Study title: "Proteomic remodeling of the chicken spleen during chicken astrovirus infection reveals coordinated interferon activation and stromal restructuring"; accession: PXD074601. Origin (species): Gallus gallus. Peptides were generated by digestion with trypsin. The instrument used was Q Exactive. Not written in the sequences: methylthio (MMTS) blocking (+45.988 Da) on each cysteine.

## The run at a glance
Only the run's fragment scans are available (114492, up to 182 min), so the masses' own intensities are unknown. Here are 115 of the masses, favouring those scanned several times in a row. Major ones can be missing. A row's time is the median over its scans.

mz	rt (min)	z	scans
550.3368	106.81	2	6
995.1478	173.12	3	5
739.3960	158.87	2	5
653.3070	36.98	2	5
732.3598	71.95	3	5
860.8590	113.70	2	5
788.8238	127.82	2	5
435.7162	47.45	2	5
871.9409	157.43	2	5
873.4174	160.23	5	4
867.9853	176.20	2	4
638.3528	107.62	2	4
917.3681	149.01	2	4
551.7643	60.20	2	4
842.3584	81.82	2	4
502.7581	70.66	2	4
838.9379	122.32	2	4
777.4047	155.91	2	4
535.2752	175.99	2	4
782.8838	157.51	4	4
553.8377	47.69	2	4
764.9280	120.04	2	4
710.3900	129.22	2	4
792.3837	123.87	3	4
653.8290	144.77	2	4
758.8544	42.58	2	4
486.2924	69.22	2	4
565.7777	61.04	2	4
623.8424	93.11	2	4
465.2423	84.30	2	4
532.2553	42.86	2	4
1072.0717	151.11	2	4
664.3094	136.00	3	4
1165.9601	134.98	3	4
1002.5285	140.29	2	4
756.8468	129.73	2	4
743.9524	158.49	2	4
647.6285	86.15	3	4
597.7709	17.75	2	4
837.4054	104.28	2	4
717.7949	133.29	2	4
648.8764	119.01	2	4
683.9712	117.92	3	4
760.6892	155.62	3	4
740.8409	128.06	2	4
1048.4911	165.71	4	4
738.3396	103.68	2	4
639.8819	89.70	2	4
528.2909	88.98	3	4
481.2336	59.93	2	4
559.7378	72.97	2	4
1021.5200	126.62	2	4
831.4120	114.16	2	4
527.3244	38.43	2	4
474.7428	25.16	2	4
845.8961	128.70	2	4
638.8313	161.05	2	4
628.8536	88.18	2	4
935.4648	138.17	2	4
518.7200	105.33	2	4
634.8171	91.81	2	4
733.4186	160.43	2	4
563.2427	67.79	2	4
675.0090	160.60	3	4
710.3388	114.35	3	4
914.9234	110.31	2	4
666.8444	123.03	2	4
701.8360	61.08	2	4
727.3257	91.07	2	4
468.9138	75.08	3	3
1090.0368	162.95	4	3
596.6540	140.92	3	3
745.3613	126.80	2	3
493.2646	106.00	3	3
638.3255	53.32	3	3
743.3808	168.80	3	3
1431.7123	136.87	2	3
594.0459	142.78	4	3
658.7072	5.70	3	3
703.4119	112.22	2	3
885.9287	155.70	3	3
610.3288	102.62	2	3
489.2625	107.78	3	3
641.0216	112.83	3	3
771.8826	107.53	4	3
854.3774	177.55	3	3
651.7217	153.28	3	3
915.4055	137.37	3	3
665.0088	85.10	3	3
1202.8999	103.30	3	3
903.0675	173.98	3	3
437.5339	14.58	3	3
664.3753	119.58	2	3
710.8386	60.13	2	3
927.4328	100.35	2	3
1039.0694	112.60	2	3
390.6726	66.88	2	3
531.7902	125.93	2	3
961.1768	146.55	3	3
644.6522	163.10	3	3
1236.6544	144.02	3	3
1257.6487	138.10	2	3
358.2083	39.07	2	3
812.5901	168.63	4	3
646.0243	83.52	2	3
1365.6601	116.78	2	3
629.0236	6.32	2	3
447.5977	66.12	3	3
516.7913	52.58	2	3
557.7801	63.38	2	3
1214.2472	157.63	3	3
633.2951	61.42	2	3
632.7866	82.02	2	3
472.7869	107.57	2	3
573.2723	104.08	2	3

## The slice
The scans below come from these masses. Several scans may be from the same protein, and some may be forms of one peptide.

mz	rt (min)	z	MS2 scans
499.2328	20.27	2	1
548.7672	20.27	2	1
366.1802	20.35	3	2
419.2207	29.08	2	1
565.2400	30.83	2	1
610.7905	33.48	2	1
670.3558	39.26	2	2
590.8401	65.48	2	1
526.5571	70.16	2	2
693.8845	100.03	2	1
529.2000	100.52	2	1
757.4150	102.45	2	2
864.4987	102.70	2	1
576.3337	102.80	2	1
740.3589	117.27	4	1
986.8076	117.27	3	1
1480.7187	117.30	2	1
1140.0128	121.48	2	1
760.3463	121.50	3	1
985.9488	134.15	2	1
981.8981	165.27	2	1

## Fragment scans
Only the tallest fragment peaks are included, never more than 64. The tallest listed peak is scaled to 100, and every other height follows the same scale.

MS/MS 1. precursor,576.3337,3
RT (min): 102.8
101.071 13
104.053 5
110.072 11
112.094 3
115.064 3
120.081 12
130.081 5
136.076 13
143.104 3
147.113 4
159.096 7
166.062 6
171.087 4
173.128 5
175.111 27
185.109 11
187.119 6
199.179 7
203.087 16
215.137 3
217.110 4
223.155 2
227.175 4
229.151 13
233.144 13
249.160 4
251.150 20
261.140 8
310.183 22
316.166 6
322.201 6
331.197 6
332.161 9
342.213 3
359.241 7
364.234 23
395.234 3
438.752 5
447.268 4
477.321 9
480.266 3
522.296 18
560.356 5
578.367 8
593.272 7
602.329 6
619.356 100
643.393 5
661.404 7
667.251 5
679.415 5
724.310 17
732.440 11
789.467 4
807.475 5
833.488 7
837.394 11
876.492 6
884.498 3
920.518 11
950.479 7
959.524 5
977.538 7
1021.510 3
Interpreted peaks: {"359.241": "y3 +ALR", "619.356": "y5 +PY", "310.183": "y5^2+", "732.440": "y6 +L", "833.488": "y7 +T", "920.518": "y8 +S", "251.150": "b2 +IH", "364.234": "b3 +L", "477.321": "b4 +I", "578.367": "b5 +T", "679.415": "b6 +T", "807.475": "b7 +Q", "342.213": "y3-NH3", "602.329": "y5-NH3", "560.356": "b5-H2O", "661.404": "b6-H2O", "789.467": "b7-H2O", "395.234": "b7-H2O^2+", "876.492": "b8-H2O", "438.752": "b8-H2O^2+", "977.538": "b9-H2O", "223.155": "a2", "199.179": "int LI-CO", "227.175": "int LI", "332.161": "int PYA", "101.071": "imm(Q)", "110.072": "imm(H)", "136.076": "imm(Y)"}
Possible peptides: {"IHLITTQSTLPYALR": "99%"}
Another precursor seems to contribute: MALLMAEMSR, charge 2, m/z 576.78; its peaks: b2 203.087, y5 593.272, y6 724.310, y7 837.394, y8 950.479

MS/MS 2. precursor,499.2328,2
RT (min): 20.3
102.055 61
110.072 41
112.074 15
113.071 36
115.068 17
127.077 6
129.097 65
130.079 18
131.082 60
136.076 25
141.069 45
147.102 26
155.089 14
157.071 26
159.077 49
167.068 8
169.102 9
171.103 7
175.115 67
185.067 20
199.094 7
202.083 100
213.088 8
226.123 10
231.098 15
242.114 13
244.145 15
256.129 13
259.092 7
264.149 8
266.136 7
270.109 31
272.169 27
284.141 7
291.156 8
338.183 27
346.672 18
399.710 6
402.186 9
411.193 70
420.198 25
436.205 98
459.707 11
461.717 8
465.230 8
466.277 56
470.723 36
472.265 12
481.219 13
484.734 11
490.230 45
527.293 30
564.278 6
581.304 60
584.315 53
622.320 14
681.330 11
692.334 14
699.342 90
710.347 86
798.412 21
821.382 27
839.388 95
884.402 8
Interpreted peaks: {"338.183": "y2 +YR", "466.277": "y3 +K", "581.304": "y4 +D", "291.156": "y4^2+", "710.347": "y5 +E", "839.388": "y6 +E", "420.198": "y6^2+", "470.723": "y7^2+ +T", "159.077": "b2 +GT", "564.278": "y4-NH3", "692.334": "y5-H2O", "346.672": "y5-H2O^2+", "821.382": "y6-H2O", "411.193": "y6-H2O^2+", "461.717": "y7-H2O^2+", "270.109": "b3-H2O", "131.082": "a2", "490.230": "precursor-H2O^2+", "213.088": "int TE-H2O", "231.098": "int TE", "259.092": "int EE", "102.055": "imm(E)", "136.076": "imm(Y)"}
Possible peptides: {"GTEEDKYR": "99%"}

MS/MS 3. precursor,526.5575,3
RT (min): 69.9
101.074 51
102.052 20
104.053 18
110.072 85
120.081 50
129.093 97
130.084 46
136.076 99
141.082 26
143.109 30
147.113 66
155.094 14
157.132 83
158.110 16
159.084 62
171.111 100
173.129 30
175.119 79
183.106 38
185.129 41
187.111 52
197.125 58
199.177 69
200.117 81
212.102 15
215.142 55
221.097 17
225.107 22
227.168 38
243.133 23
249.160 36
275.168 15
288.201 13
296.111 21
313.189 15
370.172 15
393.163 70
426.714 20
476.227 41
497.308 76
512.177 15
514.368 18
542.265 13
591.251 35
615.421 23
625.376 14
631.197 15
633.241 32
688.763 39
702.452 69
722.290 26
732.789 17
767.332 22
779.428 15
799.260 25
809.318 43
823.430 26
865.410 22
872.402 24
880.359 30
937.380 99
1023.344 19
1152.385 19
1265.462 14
Interpreted peaks: {"147.113": "y1 +K", "296.111": "y2 +C", "393.163": "y3 +P", "799.260": "y6 +CQE", "1023.344": "y8 +SH", "512.177": "y8^2+", "1152.385": "y9 +E", "1265.462": "y10 +L", "633.241": "y10^2+", "732.789": "y12^2+ +AQ", "185.129": "b2 +IA", "313.189": "b3 +Q", "130.084": "y1-NH3", "688.763": "y11-NH3^2+", "157.132": "a2", "110.072": "imm(H)"}
Possible peptides: {"IAQLESHCQEPCK": "99%"}

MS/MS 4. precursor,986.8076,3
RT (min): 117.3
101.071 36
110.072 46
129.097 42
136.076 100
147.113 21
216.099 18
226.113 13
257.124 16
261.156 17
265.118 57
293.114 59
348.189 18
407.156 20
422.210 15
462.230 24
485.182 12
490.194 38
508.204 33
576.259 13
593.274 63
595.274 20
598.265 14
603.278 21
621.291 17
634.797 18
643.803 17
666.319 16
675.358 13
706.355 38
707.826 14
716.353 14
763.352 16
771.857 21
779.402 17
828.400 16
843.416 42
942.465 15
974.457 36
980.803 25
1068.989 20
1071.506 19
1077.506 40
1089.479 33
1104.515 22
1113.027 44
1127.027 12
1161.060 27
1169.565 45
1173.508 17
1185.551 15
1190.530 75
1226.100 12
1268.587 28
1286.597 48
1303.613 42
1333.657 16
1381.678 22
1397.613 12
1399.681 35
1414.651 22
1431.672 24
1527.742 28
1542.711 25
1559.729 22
Interpreted peaks: {"147.113": "y1 +K", "261.156": "y2 +N", "348.189": "y3 +S", "462.230": "y4 +N", "593.274": "y5 +M", "706.355": "y6 +I", "843.416": "y7 +H", "422.210": "y7^2+", "974.457": "y8 +M", "1089.479": "y9 +D", "1190.530": "y10 +T", "1303.613": "y11 +L", "1431.672": "y12 +Q", "1559.729": "y13 +Q", "1077.506": "y18^2+", "1113.027": "y19^2+ +A", "1169.565": "y20^2+ +L", "1226.100": "y21^2+ +I", "1333.657": "y23^2+ +NT", "293.114": "b2 +YE", "407.156": "b3 +N", "508.204": "b4 +T", "621.291": "b5 +I", "942.465": "b8 +LAH", "1071.506": "b9 +E", "1185.551": "b10 +N", "1286.597": "b11 +T", "643.803": "b11^2+", "1399.681": "b12 +I", "1527.742": "b13 +Q", "828.400": "b14^2+ +Q", "1127.027": "b19^2+", "1173.508": "y10-NH3", "1414.651": "y12-NH3", "707.826": "y12-NH3^2+", "1542.711": "y13-NH3", "771.857": "y13-NH3^2+", "1068.989": "y18-NH3^2+", "1104.515": "y19-NH3^2+", "1161.060": "y20-NH3^2+", "490.194": "b4-H2O", "603.278": "b5-H2O", "1268.587": "b11-H2O", "634.797": "b11-H2O^2+", "1381.678": "b12-H2O", "265.118": "a2", "980.803": "precursor-H2O^3+", "216.099": "int NT", "257.124": "int QQ", "485.182": "int TDMH", "101.071": "imm(Q)", "110.072": "imm(H)", "136.076": "imm(Y)"}
Possible peptides: {"YENTILAHENTIQQLTDMHIMNSNK": "99%"}

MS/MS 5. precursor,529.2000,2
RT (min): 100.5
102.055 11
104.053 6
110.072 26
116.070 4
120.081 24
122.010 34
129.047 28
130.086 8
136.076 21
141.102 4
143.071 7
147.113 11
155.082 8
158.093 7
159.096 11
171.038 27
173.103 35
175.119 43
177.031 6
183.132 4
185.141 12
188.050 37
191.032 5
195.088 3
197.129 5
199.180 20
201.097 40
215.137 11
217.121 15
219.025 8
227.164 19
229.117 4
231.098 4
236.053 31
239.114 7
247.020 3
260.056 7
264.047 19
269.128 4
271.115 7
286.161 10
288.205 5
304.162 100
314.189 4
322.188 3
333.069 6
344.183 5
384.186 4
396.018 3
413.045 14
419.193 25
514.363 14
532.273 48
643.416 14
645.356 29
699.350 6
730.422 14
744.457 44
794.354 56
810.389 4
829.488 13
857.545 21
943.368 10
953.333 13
Interpreted peaks: {"175.119": "y1 +R", "304.162": "y2 +E", "419.193": "y3 +D", "532.273": "y4 +L", "645.356": "y5 +I", "794.354": "y6 +C", "264.047": "b2 +NC", "413.045": "b3 +C", "158.093": "y1-NH3", "247.020": "b2-NH3", "396.018": "b3-NH3", "236.053": "a2", "102.055": "imm(E)"}
Possible peptides: {"NCCILDER": "99%"}

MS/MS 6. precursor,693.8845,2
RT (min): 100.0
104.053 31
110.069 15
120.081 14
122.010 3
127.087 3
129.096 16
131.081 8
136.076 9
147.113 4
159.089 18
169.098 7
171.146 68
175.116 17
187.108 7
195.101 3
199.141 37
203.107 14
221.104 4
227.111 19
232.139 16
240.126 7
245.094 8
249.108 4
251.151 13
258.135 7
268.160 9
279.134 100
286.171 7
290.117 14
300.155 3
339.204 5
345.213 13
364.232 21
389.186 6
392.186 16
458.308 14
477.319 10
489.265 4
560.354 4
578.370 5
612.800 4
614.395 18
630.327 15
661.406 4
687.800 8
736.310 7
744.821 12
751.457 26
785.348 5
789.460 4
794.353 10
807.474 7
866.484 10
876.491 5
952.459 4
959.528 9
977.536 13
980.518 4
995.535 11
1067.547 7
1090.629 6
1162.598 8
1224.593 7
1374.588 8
Relative to scan 1, the neutral mass is about 340.22 Da lighter. Shared peaks include scan 1's b2, b3, b4, b5 and b7. Shifted by that mass: that scan's y5 to 279.134 (y2 here).
Interpreted peaks: {"279.134": "y2 +PY", "251.151": "b2 +IH", "364.232": "b3 +L", "477.319": "b4 +I", "578.370": "b5 +T", "807.474": "b7 +TQ", "560.354": "b5-H2O", "661.406": "b6-H2O", "789.460": "b7-H2O", "876.491": "b8-H2O", "977.536": "b9-H2O", "1090.629": "b10-H2O", "136.076": "imm(Y)"}
Possible peptides: {"IHLITTQSTLPY": "99%"}

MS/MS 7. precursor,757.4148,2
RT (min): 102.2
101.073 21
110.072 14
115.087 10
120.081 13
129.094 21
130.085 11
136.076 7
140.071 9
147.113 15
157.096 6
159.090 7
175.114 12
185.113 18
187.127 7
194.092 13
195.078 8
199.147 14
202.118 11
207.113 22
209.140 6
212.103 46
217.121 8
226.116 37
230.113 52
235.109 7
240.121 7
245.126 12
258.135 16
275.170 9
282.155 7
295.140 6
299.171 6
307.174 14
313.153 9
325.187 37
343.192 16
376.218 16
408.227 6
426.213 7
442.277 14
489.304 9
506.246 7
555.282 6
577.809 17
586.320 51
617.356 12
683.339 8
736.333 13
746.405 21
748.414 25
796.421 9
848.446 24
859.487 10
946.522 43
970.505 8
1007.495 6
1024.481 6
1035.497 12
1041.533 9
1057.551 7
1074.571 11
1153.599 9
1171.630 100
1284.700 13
Interpreted peaks: {"147.113": "y1 +K", "275.170": "y2 +Q", "376.218": "y3 +T", "489.304": "y4 +L", "617.356": "y5 +Q", "746.405": "y6 +E", "859.487": "y7 +I", "946.522": "y8 +S", "1074.571": "y9 +Q", "1171.630": "y10 +P", "586.320": "y10^2+", "1284.700": "y11 +L", "230.113": "b2 +QT", "343.192": "b3 +L", "130.085": "y1-NH3", "1057.551": "y9-NH3", "1153.599": "y10-H2O", "577.809": "y10-NH3^2+", "212.103": "b2-H2O", "325.187": "b3-H2O", "202.118": "a2", "748.414": "precursor-H2O^2+", "226.116": "int PQ", "295.140": "int PQS-H2O", "313.153": "int PQS", "683.339": "int PQSIEQ"}
Possible peptides: {"QTLPQSIEQLTQK": "99%"}

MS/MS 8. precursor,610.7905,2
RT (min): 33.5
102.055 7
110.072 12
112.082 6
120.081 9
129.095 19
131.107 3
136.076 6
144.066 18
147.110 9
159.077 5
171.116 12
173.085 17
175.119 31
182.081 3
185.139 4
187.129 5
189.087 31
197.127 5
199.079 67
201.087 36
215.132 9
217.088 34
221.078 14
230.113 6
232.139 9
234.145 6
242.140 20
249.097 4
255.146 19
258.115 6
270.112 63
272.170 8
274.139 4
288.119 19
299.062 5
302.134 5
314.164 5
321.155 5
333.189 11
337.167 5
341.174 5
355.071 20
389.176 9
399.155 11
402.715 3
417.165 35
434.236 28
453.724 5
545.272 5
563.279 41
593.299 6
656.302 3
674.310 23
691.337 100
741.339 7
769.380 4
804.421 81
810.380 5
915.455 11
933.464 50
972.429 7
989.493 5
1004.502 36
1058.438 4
Interpreted peaks: {"175.119": "y1 +R", "232.139": "y2 +G", "333.189": "y3 +T", "434.236": "y4 +T", "563.279": "y5 +E", "691.337": "y6 +Q", "804.421": "y7 +I", "402.715": "y7^2+", "933.464": "y8 +E", "1004.502": "y9 +A", "288.119": "b3 +DTA", "417.165": "b4 +E", "545.272": "y5-H2O", "674.310": "y6-NH3", "337.167": "y6-H2O^2+", "915.455": "y8-H2O", "270.112": "b3-H2O", "399.155": "b4-H2O", "189.087": "a2", "159.077": "int TG", "201.087": "int AE", "302.134": "int TAE", "102.055": "imm(E)"}
Possible peptides: {"DTAEIQETTGR": "99%"}

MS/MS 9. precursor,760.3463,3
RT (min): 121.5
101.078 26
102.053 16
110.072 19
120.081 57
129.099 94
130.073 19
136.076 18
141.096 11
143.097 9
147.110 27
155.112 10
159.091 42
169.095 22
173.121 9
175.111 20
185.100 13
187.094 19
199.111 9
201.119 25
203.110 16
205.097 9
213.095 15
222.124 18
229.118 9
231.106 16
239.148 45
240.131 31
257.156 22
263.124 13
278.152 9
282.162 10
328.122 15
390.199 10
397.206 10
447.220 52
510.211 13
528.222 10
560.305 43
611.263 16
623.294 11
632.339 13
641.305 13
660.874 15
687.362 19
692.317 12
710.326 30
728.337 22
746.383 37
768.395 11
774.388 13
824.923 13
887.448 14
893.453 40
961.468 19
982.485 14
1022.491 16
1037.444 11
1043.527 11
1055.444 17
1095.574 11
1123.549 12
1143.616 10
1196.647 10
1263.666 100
Interpreted peaks: {"390.199": "y3 +NEK", "447.220": "y4 +G", "560.305": "y5 +L", "746.383": "y6 +W", "893.453": "y7 +F", "1022.491": "y8 +E", "1123.549": "y9 +T", "528.222": "b5", "641.305": "b6 +L", "728.337": "b7 +S", "1055.444": "b10 +PDD", "510.211": "b5-H2O", "623.294": "b6-H2O", "710.326": "b7-H2O", "110.072": "imm(H)", "120.081": "imm(F)", "159.091": "imm(W)"}
Possible peptides: {"EGFGHLSPDDTTEFWLGNEK": "99%"}

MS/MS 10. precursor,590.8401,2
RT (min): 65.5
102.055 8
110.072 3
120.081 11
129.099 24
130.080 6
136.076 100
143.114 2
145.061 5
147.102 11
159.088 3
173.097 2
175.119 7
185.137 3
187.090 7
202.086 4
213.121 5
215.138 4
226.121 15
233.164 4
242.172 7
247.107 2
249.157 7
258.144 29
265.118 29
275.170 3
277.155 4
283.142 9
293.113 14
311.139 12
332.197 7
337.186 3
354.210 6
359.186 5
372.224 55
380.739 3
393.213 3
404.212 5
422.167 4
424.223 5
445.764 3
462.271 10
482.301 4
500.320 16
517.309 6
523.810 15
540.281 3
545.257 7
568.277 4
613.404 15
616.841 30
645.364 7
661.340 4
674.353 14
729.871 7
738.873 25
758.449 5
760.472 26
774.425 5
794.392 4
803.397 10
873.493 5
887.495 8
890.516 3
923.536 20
Interpreted peaks: {"275.170": "y2 +QK", "372.224": "y3 +P", "500.320": "y4 +K", "613.404": "y5 +I", "760.472": "y6 +F", "380.739": "y6^2+", "923.536": "y7 +Y", "462.271": "y7^2+", "145.061": "b2 +SG", "258.144": "b3 +L", "568.277": "b5 +YF", "540.281": "a5", "226.121": "int PQ", "277.155": "int LY", "283.142": "int YF-CO", "311.139": "int YF", "424.223": "int LYF", "120.081": "imm(F)", "136.076": "imm(Y)"}
Possible peptides: {"SGLYFIKPQK": "99%"}

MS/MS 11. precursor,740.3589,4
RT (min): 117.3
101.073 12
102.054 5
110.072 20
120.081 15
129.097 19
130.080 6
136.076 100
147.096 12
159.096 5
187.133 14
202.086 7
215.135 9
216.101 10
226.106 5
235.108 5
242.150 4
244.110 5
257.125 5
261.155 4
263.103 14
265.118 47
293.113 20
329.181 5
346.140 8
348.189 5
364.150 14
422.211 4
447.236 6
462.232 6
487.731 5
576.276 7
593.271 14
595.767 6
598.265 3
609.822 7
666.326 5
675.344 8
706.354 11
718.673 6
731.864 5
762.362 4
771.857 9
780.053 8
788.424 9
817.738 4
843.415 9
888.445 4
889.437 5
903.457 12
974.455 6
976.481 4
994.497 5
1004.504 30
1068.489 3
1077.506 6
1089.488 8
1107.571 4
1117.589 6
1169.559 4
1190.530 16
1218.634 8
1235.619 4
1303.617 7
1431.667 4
Same neutral mass as scan 4, at another charge and at about the same time. Recurring here: scan 4's y7^2+, y8, y9, y10, y11, y12, y18^2+ and y20^2+.
Interpreted peaks: {"261.155": "y2 +NK", "348.189": "y3 +S", "462.232": "y4 +N", "593.271": "y5 +M", "706.354": "y6 +I", "843.415": "y7 +H", "422.211": "y7^2+", "974.455": "y8 +M", "487.731": "y8^2+", "1089.488": "y9 +D", "1190.530": "y10 +T", "595.767": "y10^2+", "1303.617": "y11 +L", "1431.667": "y12 +Q", "1077.506": "y18^2+", "718.673": "y18^3+", "1169.559": "y20^2+ +LA", "780.053": "y20^3+", "817.738": "y21^3+ +I", "889.437": "y23^3+ +NT", "293.113": "b2 +YE", "771.857": "y13-NH3^2+", "1068.489": "y18-H2O^2+", "265.118": "a2", "242.150": "int IQ", "257.125": "int QQ", "329.181": "int NTI", "102.054": "imm(E)", "110.072": "imm(H)", "136.076": "imm(Y)"}
Possible peptides: {"YENTILAHENTIQQLTDMHIMNSNK": "99%"}
Another precursor seems to contribute: FDTLTDLVEHYK, charge 2, m/z 740.87; its peaks: b2 263.103, b3 364.150, y3 447.236, y4 576.276, y5 675.344, y7 903.457, y8 1004.504, y9 1117.589, y10 1218.634

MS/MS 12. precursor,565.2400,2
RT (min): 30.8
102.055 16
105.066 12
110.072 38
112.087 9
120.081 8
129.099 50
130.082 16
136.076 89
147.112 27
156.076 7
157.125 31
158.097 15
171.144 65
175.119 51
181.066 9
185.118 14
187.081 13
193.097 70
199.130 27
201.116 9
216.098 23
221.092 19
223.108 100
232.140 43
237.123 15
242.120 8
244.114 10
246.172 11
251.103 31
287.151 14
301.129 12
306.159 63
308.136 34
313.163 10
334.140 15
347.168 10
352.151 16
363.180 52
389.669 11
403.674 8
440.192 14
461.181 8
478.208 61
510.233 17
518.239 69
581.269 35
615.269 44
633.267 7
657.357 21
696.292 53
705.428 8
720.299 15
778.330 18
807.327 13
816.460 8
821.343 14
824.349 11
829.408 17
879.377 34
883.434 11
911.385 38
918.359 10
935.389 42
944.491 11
Interpreted peaks: {"175.119": "y1 +R", "306.159": "y2 +M", "363.180": "y3 +G", "478.208": "y4 +N(deam)", "615.269": "y5 +H", "308.136": "y5^2+", "778.330": "y6 +Y", "389.669": "y6^2+", "879.377": "y7 +T", "440.192": "y7^2+", "251.103": "b2 +SY", "352.151": "b3 +T", "461.181": "y4-NH3", "334.140": "b3-H2O", "223.108": "a2", "301.129": "int YH", "110.072": "imm(H)", "112.087": "imm(R-NH3)", "136.076": "imm(Y)"}
Possible peptides: {"SYTYHN(deam)GMR": "99%"}

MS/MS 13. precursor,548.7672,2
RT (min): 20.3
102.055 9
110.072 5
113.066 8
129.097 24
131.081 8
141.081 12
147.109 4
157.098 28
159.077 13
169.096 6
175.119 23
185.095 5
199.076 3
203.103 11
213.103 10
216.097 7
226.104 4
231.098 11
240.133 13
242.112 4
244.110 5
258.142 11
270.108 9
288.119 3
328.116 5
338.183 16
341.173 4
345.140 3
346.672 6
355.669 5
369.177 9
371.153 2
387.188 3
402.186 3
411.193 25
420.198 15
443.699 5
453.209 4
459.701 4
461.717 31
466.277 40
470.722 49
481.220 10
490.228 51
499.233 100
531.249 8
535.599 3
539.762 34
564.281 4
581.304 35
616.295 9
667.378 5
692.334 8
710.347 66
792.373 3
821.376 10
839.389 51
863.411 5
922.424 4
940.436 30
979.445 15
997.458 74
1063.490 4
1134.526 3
Compared with scan 2, the neutral mass is about 99.07 Da heavier. Shared peaks include that scan's y2, y3, y4, y5, y6, y6^2+ and y7^2+. Moved by the same mass: that scan's b2 to 258.142 (b3 here).
Interpreted peaks: {"175.119": "y1 +R", "338.183": "y2 +Y", "466.277": "y3 +K", "581.304": "y4 +D", "710.347": "y5 +E", "839.389": "y6 +E", "420.198": "y6^2+", "940.436": "y7 +T", "470.722": "y7^2+", "997.458": "y8 +G", "499.233": "y8^2+", "157.098": "b2 +VG", "258.142": "b3 +T", "387.188": "b4 +E", "922.424": "b8", "564.281": "y4-NH3", "692.334": "y5-H2O", "346.672": "y5-H2O^2+", "821.376": "y6-H2O", "411.193": "y6-H2O^2+", "979.445": "y8-H2O", "490.228": "y8-H2O^2+", "240.133": "b3-H2O", "369.177": "b4-H2O", "539.762": "precursor-H2O^2+", "131.081": "int GT-CO", "159.077": "int GT", "203.103": "int TE-CO", "231.098": "int TE", "270.108": "int GTE-H2O", "288.119": "int GTE", "102.055": "imm(E)"}
Possible peptides: {"VGTEEDKYR": "99%"}
Another precursor seems to contribute: TNEAPAAEASDDKEAK, charge 3, m/z 549.59; its peaks: b2 216.097, b3 345.140, y7 792.373, y8 863.411, y10 1063.490, y11 1134.526

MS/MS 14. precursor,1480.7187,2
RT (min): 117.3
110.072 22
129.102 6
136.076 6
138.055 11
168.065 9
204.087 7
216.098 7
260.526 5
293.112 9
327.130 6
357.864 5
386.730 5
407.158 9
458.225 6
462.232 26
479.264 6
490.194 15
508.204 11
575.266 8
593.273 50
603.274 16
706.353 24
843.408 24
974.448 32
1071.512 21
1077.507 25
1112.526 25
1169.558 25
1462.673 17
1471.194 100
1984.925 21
Interpreted peaks: {"462.232": "y4", "593.273": "y5 +M", "706.353": "y6 +I", "843.408": "y7 +H", "974.448": "y8 +M", "1077.507": "y18^2+", "1169.558": "y20^2+ +LA", "293.112": "b2 +YE", "407.158": "b3 +N", "508.204": "b4 +T", "1071.512": "b9", "1984.925": "b17", "129.102": "y1-H2O", "575.266": "y5-H2O", "490.194": "b4-H2O", "603.274": "b5-H2O", "1471.194": "precursor-NH3^2+", "216.098": "int NT", "458.225": "int ENTI", "110.072": "imm(H)", "136.076": "imm(Y)"}
Possible peptides: {"YENTILAHENTIQQLTDMHIMNSNK as its M+2 isotope": "90%"}

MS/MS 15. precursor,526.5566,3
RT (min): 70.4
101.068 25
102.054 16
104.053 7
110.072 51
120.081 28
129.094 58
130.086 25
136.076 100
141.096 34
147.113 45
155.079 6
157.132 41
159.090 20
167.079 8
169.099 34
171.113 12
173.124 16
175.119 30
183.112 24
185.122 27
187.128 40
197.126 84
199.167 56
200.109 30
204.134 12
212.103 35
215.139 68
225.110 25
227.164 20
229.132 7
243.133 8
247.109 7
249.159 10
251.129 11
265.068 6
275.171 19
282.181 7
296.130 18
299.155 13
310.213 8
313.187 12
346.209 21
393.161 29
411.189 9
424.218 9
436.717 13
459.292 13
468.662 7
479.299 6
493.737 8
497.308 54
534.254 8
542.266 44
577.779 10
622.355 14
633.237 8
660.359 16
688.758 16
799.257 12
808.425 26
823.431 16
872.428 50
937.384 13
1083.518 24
The same precursor as scan 3. Shared peaks include scan 3's b3, y1, y3, y6 and y10^2+.
Interpreted peaks: {"147.113": "y1 +K", "393.161": "y3 +PC", "799.257": "y6 +CQE", "468.662": "y7^2+ +H", "633.237": "y10^2+ +LES", "313.187": "b3 +IAQ", "130.086": "y1-NH3", "688.758": "y11-NH3^2+", "157.132": "a2", "102.054": "imm(E)", "110.072": "imm(H)"}
Possible peptides: {"IAQLESHCQEPCK": "90%"}

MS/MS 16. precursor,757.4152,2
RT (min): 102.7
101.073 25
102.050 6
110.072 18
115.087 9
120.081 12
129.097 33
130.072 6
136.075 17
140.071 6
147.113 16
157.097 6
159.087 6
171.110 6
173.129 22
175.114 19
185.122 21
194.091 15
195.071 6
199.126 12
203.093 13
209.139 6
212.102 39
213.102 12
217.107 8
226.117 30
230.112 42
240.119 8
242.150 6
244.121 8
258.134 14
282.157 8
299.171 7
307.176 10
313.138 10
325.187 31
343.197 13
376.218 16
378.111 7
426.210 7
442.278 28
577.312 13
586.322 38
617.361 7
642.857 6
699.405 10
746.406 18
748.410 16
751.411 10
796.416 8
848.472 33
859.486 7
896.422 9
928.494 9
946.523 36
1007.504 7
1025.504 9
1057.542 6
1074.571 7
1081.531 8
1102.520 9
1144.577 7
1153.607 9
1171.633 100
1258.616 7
Same precursor as scan 7. The peaks in common include scan 7's y3, y5, y6, y7, y8, y9, y10 and y10^2+.
Interpreted peaks: {"147.113": "y1 +K", "376.218": "y3 +TQ", "617.361": "y5 +QL", "746.406": "y6 +E", "859.486": "y7 +I", "946.523": "y8 +S", "1074.571": "y9 +Q", "1171.633": "y10 +P", "586.322": "y10^2+", "642.857": "y11^2+ +L", "230.112": "b2 +QT", "343.197": "b3 +L", "928.494": "y8-H2O", "1057.542": "y9-NH3", "1153.607": "y10-H2O", "577.312": "y10-H2O^2+", "212.102": "b2-H2O", "325.187": "b3-H2O", "751.411": "b7-NH3", "1007.504": "b9-H2O", "748.410": "precursor-H2O^2+", "226.117": "int PQ", "242.150": "int QL"}
Possible peptides: {"QTLPQSIEQLTQK": "99%"}

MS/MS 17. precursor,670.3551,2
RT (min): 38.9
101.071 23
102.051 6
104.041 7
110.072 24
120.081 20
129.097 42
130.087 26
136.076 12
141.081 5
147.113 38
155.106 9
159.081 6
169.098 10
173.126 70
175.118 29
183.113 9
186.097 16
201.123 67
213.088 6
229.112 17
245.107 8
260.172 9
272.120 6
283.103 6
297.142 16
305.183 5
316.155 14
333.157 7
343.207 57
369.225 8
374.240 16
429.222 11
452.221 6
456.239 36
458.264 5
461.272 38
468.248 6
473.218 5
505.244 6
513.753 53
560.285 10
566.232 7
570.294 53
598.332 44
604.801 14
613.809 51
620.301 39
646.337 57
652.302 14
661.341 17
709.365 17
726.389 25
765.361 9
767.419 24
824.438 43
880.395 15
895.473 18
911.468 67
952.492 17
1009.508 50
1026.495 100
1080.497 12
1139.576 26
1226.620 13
Interpreted peaks: {"147.113": "y1 +K", "374.240": "y4 +GGL", "461.272": "y5 +S", "598.332": "y6 +H", "726.389": "y7 +Q", "911.468": "y9 +GQ", "456.239": "y9^2+", "1026.495": "y10 +D", "513.753": "y10^2+", "1139.576": "y11 +I", "570.294": "y11^2+", "1226.620": "y12 +S", "613.809": "y12^2+", "201.123": "b2 +LS", "1080.497": "b11", "130.087": "y1-NH3", "709.365": "y7-NH3", "505.244": "y10-NH3^2+", "604.801": "y12-H2O^2+", "183.113": "b2-H2O", "468.248": "b5-H2O", "173.126": "a2", "661.341": "precursor-H2O^2+", "101.071": "imm(Q)", "110.072": "imm(H)"}
Possible peptides: {"LSIDGQQHSGGLK": "99%"}

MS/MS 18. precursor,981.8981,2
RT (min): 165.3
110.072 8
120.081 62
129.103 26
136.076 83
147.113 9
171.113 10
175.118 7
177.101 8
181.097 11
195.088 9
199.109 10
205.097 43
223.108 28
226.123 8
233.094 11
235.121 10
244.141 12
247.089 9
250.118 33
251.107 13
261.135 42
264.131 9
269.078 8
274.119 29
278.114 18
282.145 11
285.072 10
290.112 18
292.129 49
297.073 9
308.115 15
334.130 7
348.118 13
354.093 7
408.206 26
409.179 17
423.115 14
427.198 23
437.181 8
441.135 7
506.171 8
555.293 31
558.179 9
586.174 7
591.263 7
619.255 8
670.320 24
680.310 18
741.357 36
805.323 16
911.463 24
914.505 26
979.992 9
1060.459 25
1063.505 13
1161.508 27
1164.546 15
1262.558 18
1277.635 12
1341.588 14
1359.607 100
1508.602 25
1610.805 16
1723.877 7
Interpreted peaks: {"147.113": "y1 +K", "555.293": "y4 +FFN", "670.320": "y5 +D", "741.357": "y6 +A", "911.463": "y8 +GI", "1060.459": "y9 +C", "1161.508": "y10 +T", "1262.558": "y11 +T", "1359.607": "y12 +P", "680.310": "y12^2+", "1508.602": "y13 +C", "205.097": "b2 +FG", "292.129": "b3 +S", "129.103": "y1-H2O", "1341.588": "y12-H2O", "274.119": "b3-H2O", "437.181": "b4-H2O", "586.174": "b5-H2O", "177.101": "a2", "171.113": "int GI", "181.097": "int PT-H2O", "199.109": "int PT", "506.171": "int PTTCG", "619.255": "int PTTCGI", "120.081": "imm(F)", "136.076": "imm(Y)"}
Possible peptides: {"FGSYCPTTCGIADFFNK": "99%"}
Another precursor seems to contribute: NYEFMWNPHLGYILTCPSNLGTGLR, charge 3, m/z 981.46; its peaks: y1 175.118, b2 278.114, y9 914.505, y10 1063.505, y11 1164.546, y12 1277.635, y15 1610.805, y16 1723.877

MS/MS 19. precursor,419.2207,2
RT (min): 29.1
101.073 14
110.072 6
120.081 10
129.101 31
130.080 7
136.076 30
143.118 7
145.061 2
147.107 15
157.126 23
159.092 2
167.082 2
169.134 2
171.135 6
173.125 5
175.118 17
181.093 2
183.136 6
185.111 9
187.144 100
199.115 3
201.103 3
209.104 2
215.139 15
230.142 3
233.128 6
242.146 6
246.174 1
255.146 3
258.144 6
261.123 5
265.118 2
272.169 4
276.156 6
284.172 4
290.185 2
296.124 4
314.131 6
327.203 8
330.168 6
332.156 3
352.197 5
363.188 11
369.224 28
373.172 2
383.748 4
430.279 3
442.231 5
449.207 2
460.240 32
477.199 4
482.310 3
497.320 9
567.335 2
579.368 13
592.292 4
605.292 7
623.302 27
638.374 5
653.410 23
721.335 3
Interpreted peaks: {"276.156": "y2 +EK", "363.188": "y3 +S", "460.240": "y4 +P", "623.302": "y5 +Y", "215.139": "b2 +TI", "129.101": "y1-H2O", "258.144": "y2-H2O", "442.231": "y4-H2O", "605.292": "y5-H2O", "187.144": "a2", "233.128": "int YP-CO", "261.123": "int YP", "477.199": "int YPSE", "136.076": "imm(Y)"}
Possible peptides: {"TIYPSEK": "70%"}

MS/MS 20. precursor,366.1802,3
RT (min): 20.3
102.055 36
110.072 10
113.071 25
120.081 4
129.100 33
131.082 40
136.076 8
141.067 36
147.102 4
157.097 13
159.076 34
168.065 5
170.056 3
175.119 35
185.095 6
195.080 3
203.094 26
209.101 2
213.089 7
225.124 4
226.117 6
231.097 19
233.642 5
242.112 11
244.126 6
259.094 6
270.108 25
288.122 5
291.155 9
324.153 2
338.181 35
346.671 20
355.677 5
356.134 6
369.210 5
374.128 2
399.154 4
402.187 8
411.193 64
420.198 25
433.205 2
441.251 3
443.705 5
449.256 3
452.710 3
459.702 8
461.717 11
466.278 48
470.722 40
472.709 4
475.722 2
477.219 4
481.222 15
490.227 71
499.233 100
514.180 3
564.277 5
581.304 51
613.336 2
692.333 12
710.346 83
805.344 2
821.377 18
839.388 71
The same neutral mass as scan 13, in a different charge state and at about the same time. The peaks in common include scan 13's y2, y3, y4, y5, y6, y6^2+, y7^2+ and y8^2+.
Interpreted peaks: {"175.119": "y1 +R", "338.181": "y2 +Y", "466.278": "y3 +K", "233.642": "y3^2+", "581.304": "y4 +D", "291.155": "y4^2+", "710.346": "y5 +E", "355.677": "y5^2+", "839.388": "y6 +E", "420.198": "y6^2+", "470.722": "y7^2+ +T", "499.233": "y8^2+ +G", "157.097": "b2 +VG", "564.277": "y4-NH3", "692.333": "y5-H2O", "346.671": "y5-H2O^2+", "821.377": "y6-H2O", "411.193": "y6-H2O^2+", "490.227": "y8-H2O^2+", "452.710": "b8-H2O^2+", "129.100": "a2", "131.082": "int GT-CO", "141.067": "int GT-H2O", "159.076": "int GT", "213.089": "int TE-H2O", "231.097": "int TE", "259.094": "int EE", "102.055": "imm(E)", "136.076": "imm(Y)"}
Possible peptides: {"VGTEEDKYR": "99%"}

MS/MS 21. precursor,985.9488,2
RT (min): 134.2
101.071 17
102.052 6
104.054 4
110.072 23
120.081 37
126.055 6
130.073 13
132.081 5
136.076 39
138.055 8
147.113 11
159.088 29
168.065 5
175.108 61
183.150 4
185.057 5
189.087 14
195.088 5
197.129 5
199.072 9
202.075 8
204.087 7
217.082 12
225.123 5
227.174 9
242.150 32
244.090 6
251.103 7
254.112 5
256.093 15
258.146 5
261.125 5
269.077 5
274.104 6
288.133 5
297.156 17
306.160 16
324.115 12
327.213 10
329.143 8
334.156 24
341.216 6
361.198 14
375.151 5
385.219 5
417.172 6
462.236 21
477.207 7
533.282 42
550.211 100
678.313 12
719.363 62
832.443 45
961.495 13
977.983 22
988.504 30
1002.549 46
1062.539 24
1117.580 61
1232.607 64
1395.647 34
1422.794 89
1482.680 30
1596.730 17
Interpreted peaks: {"361.198": "y2 +WR", "533.282": "y4 +AT", "719.363": "y5 +W", "832.443": "y6 +I", "1002.549": "y8 +GI", "1117.580": "y9 +N(deam)", "1232.607": "y10 +D", "1596.730": "y13 +NSY", "217.082": "b2 +DT", "274.104": "b3 +G", "375.151": "b4 +T", "199.072": "b2-H2O", "256.093": "b3-H2O", "189.087": "a2", "227.174": "int II", "251.103": "int SY", "288.133": "int TW", "136.076": "imm(Y)"}
Possible peptides: {"DTGTNSYDN(deam)GIIWATWR": "99%"}

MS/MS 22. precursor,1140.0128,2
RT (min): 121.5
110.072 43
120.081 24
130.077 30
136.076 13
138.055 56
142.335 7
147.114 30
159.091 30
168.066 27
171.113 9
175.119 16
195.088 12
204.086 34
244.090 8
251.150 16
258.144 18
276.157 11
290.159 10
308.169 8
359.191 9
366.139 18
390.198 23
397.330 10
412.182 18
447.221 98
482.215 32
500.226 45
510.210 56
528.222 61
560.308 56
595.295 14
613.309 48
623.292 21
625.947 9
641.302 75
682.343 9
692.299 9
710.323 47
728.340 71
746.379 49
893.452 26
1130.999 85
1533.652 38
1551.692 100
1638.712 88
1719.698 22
The same neutral mass as scan 9, in a different charge state and at about the same time. Shared peaks include that scan's b5, b6, b7, y3, y4, y5, y6 and y7.
Interpreted peaks: {"147.114": "y1 +K", "276.157": "y2 +E", "390.198": "y3 +N", "447.221": "y4 +G", "560.308": "y5 +L", "746.379": "y6 +W", "893.452": "y7 +F", "1551.692": "y13", "1638.712": "y14 +S", "528.222": "b5", "641.302": "b6 +L", "728.340": "b7 +S", "1533.652": "b14", "1719.698": "b15 +W", "258.144": "y2-H2O", "510.210": "b5-H2O", "623.292": "b6-H2O", "710.323": "b7-H2O", "500.226": "a5", "613.309": "a6", "1130.999": "precursor-H2O^2+", "171.113": "int LG", "195.088": "int GH", "251.150": "int HL", "110.072": "imm(H)", "120.081": "imm(F)", "159.091": "imm(W)"}
Possible peptides: {"EGFGHLSPDDTTEFWLGNEK": "99%"}

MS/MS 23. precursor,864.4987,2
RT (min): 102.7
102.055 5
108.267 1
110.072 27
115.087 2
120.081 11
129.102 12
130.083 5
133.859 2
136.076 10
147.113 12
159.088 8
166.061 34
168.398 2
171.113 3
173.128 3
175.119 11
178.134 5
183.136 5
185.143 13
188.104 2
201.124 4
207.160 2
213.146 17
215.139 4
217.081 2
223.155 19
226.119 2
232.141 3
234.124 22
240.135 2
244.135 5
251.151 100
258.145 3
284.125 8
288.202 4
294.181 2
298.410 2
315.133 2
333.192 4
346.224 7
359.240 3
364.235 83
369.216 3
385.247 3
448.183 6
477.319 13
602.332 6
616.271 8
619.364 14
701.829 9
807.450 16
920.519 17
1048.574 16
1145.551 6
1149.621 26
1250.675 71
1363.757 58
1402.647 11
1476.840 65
Interpreted peaks: {"175.119": "y1 +R", "288.202": "y2 +L", "359.240": "y3 +A", "920.519": "y8", "1048.574": "y9 +Q", "1149.621": "y10 +T", "1250.675": "y11 +T", "1363.757": "y12 +I", "1476.840": "y13 +L", "807.450": "y14^2+ +H", "251.151": "b2 +IH", "364.235": "b3 +L", "477.319": "b4 +I", "602.332": "y5-NH3", "346.224": "b3-H2O", "223.155": "a2", "215.139": "int IT", "110.072": "imm(H)", "136.076": "imm(Y)"}
Possible peptides: {"IHLITTQSTLPYALR as its M+1 isotope": "99%"}

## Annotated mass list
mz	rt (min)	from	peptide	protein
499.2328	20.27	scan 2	GTEEDKYR	Fibrinogen gamma chain (O93568)
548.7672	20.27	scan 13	VGTEEDKYR	Fibrinogen gamma chain (O93568)
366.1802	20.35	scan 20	VGTEEDKYR	Fibrinogen gamma chain (O93568)
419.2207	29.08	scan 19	TIYPSEK (uncertain)	Fibrinogen gamma chain (O93568), if the peptide is right
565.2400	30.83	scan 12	SYTYHN(deam)GMR	Fibrinogen gamma chain (O93568)
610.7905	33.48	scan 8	DTAEIQETTGR	Fibrinogen gamma chain (O93568)
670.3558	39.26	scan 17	LSIDGQQHSGGLK	Fibrinogen gamma chain (O93568)
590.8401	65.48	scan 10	SGLYFIKPQK	Fibrinogen gamma chain (O93568)
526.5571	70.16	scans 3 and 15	IAQLESHCQEPCK	Fibrinogen gamma chain (O93568)
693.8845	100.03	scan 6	IHLITTQSTLPY	Fibrinogen gamma chain (O93568)
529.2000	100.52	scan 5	NCCILDER	Fibrinogen gamma chain (O93568)
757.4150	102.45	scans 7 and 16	QTLPQSIEQLTQK	Fibrinogen gamma chain (O93568)
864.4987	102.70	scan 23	IHLITTQSTLPYALR as its M+1 isotope	Fibrinogen gamma chain (O93568)
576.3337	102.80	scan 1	IHLITTQSTLPYALR	Fibrinogen gamma chain (O93568)
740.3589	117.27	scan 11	YENTILAHENTIQQLTDMHIMNSNK	Fibrinogen gamma chain (O93568)
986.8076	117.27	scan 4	YENTILAHENTIQQLTDMHIMNSNK	Fibrinogen gamma chain (O93568)
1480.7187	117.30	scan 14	YENTILAHENTIQQLTDMHIMNSNK as its M+2 isotope	Fibrinogen gamma chain (O93568)
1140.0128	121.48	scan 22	EGFGHLSPDDTTEFWLGNEK	Fibrinogen gamma chain (O93568)
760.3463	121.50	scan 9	EGFGHLSPDDTTEFWLGNEK	Fibrinogen gamma chain (O93568)
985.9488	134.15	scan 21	DTGTNSYDN(deam)GIIWATWR	Fibrinogen gamma chain (O93568)
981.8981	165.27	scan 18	FGSYCPTTCGIADFFNK	Fibrinogen gamma chain (O93568)

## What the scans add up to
- Scans 1, 2, 3, 4, 5, 6, 7, 8, 9, 10, 11, 12, 13, 14, 15, 16, 17, 18, 20, 21, 22 and 23: 15 peptides of Fibrinogen gamma chain (O93568). These scans cover residues 33-57, 99-111, 122-146, 154-177, 190-199, 239-273, 293-301, 329-337, 383-399 and 418-430 of its 435 residues. Scan 19 may belong here too.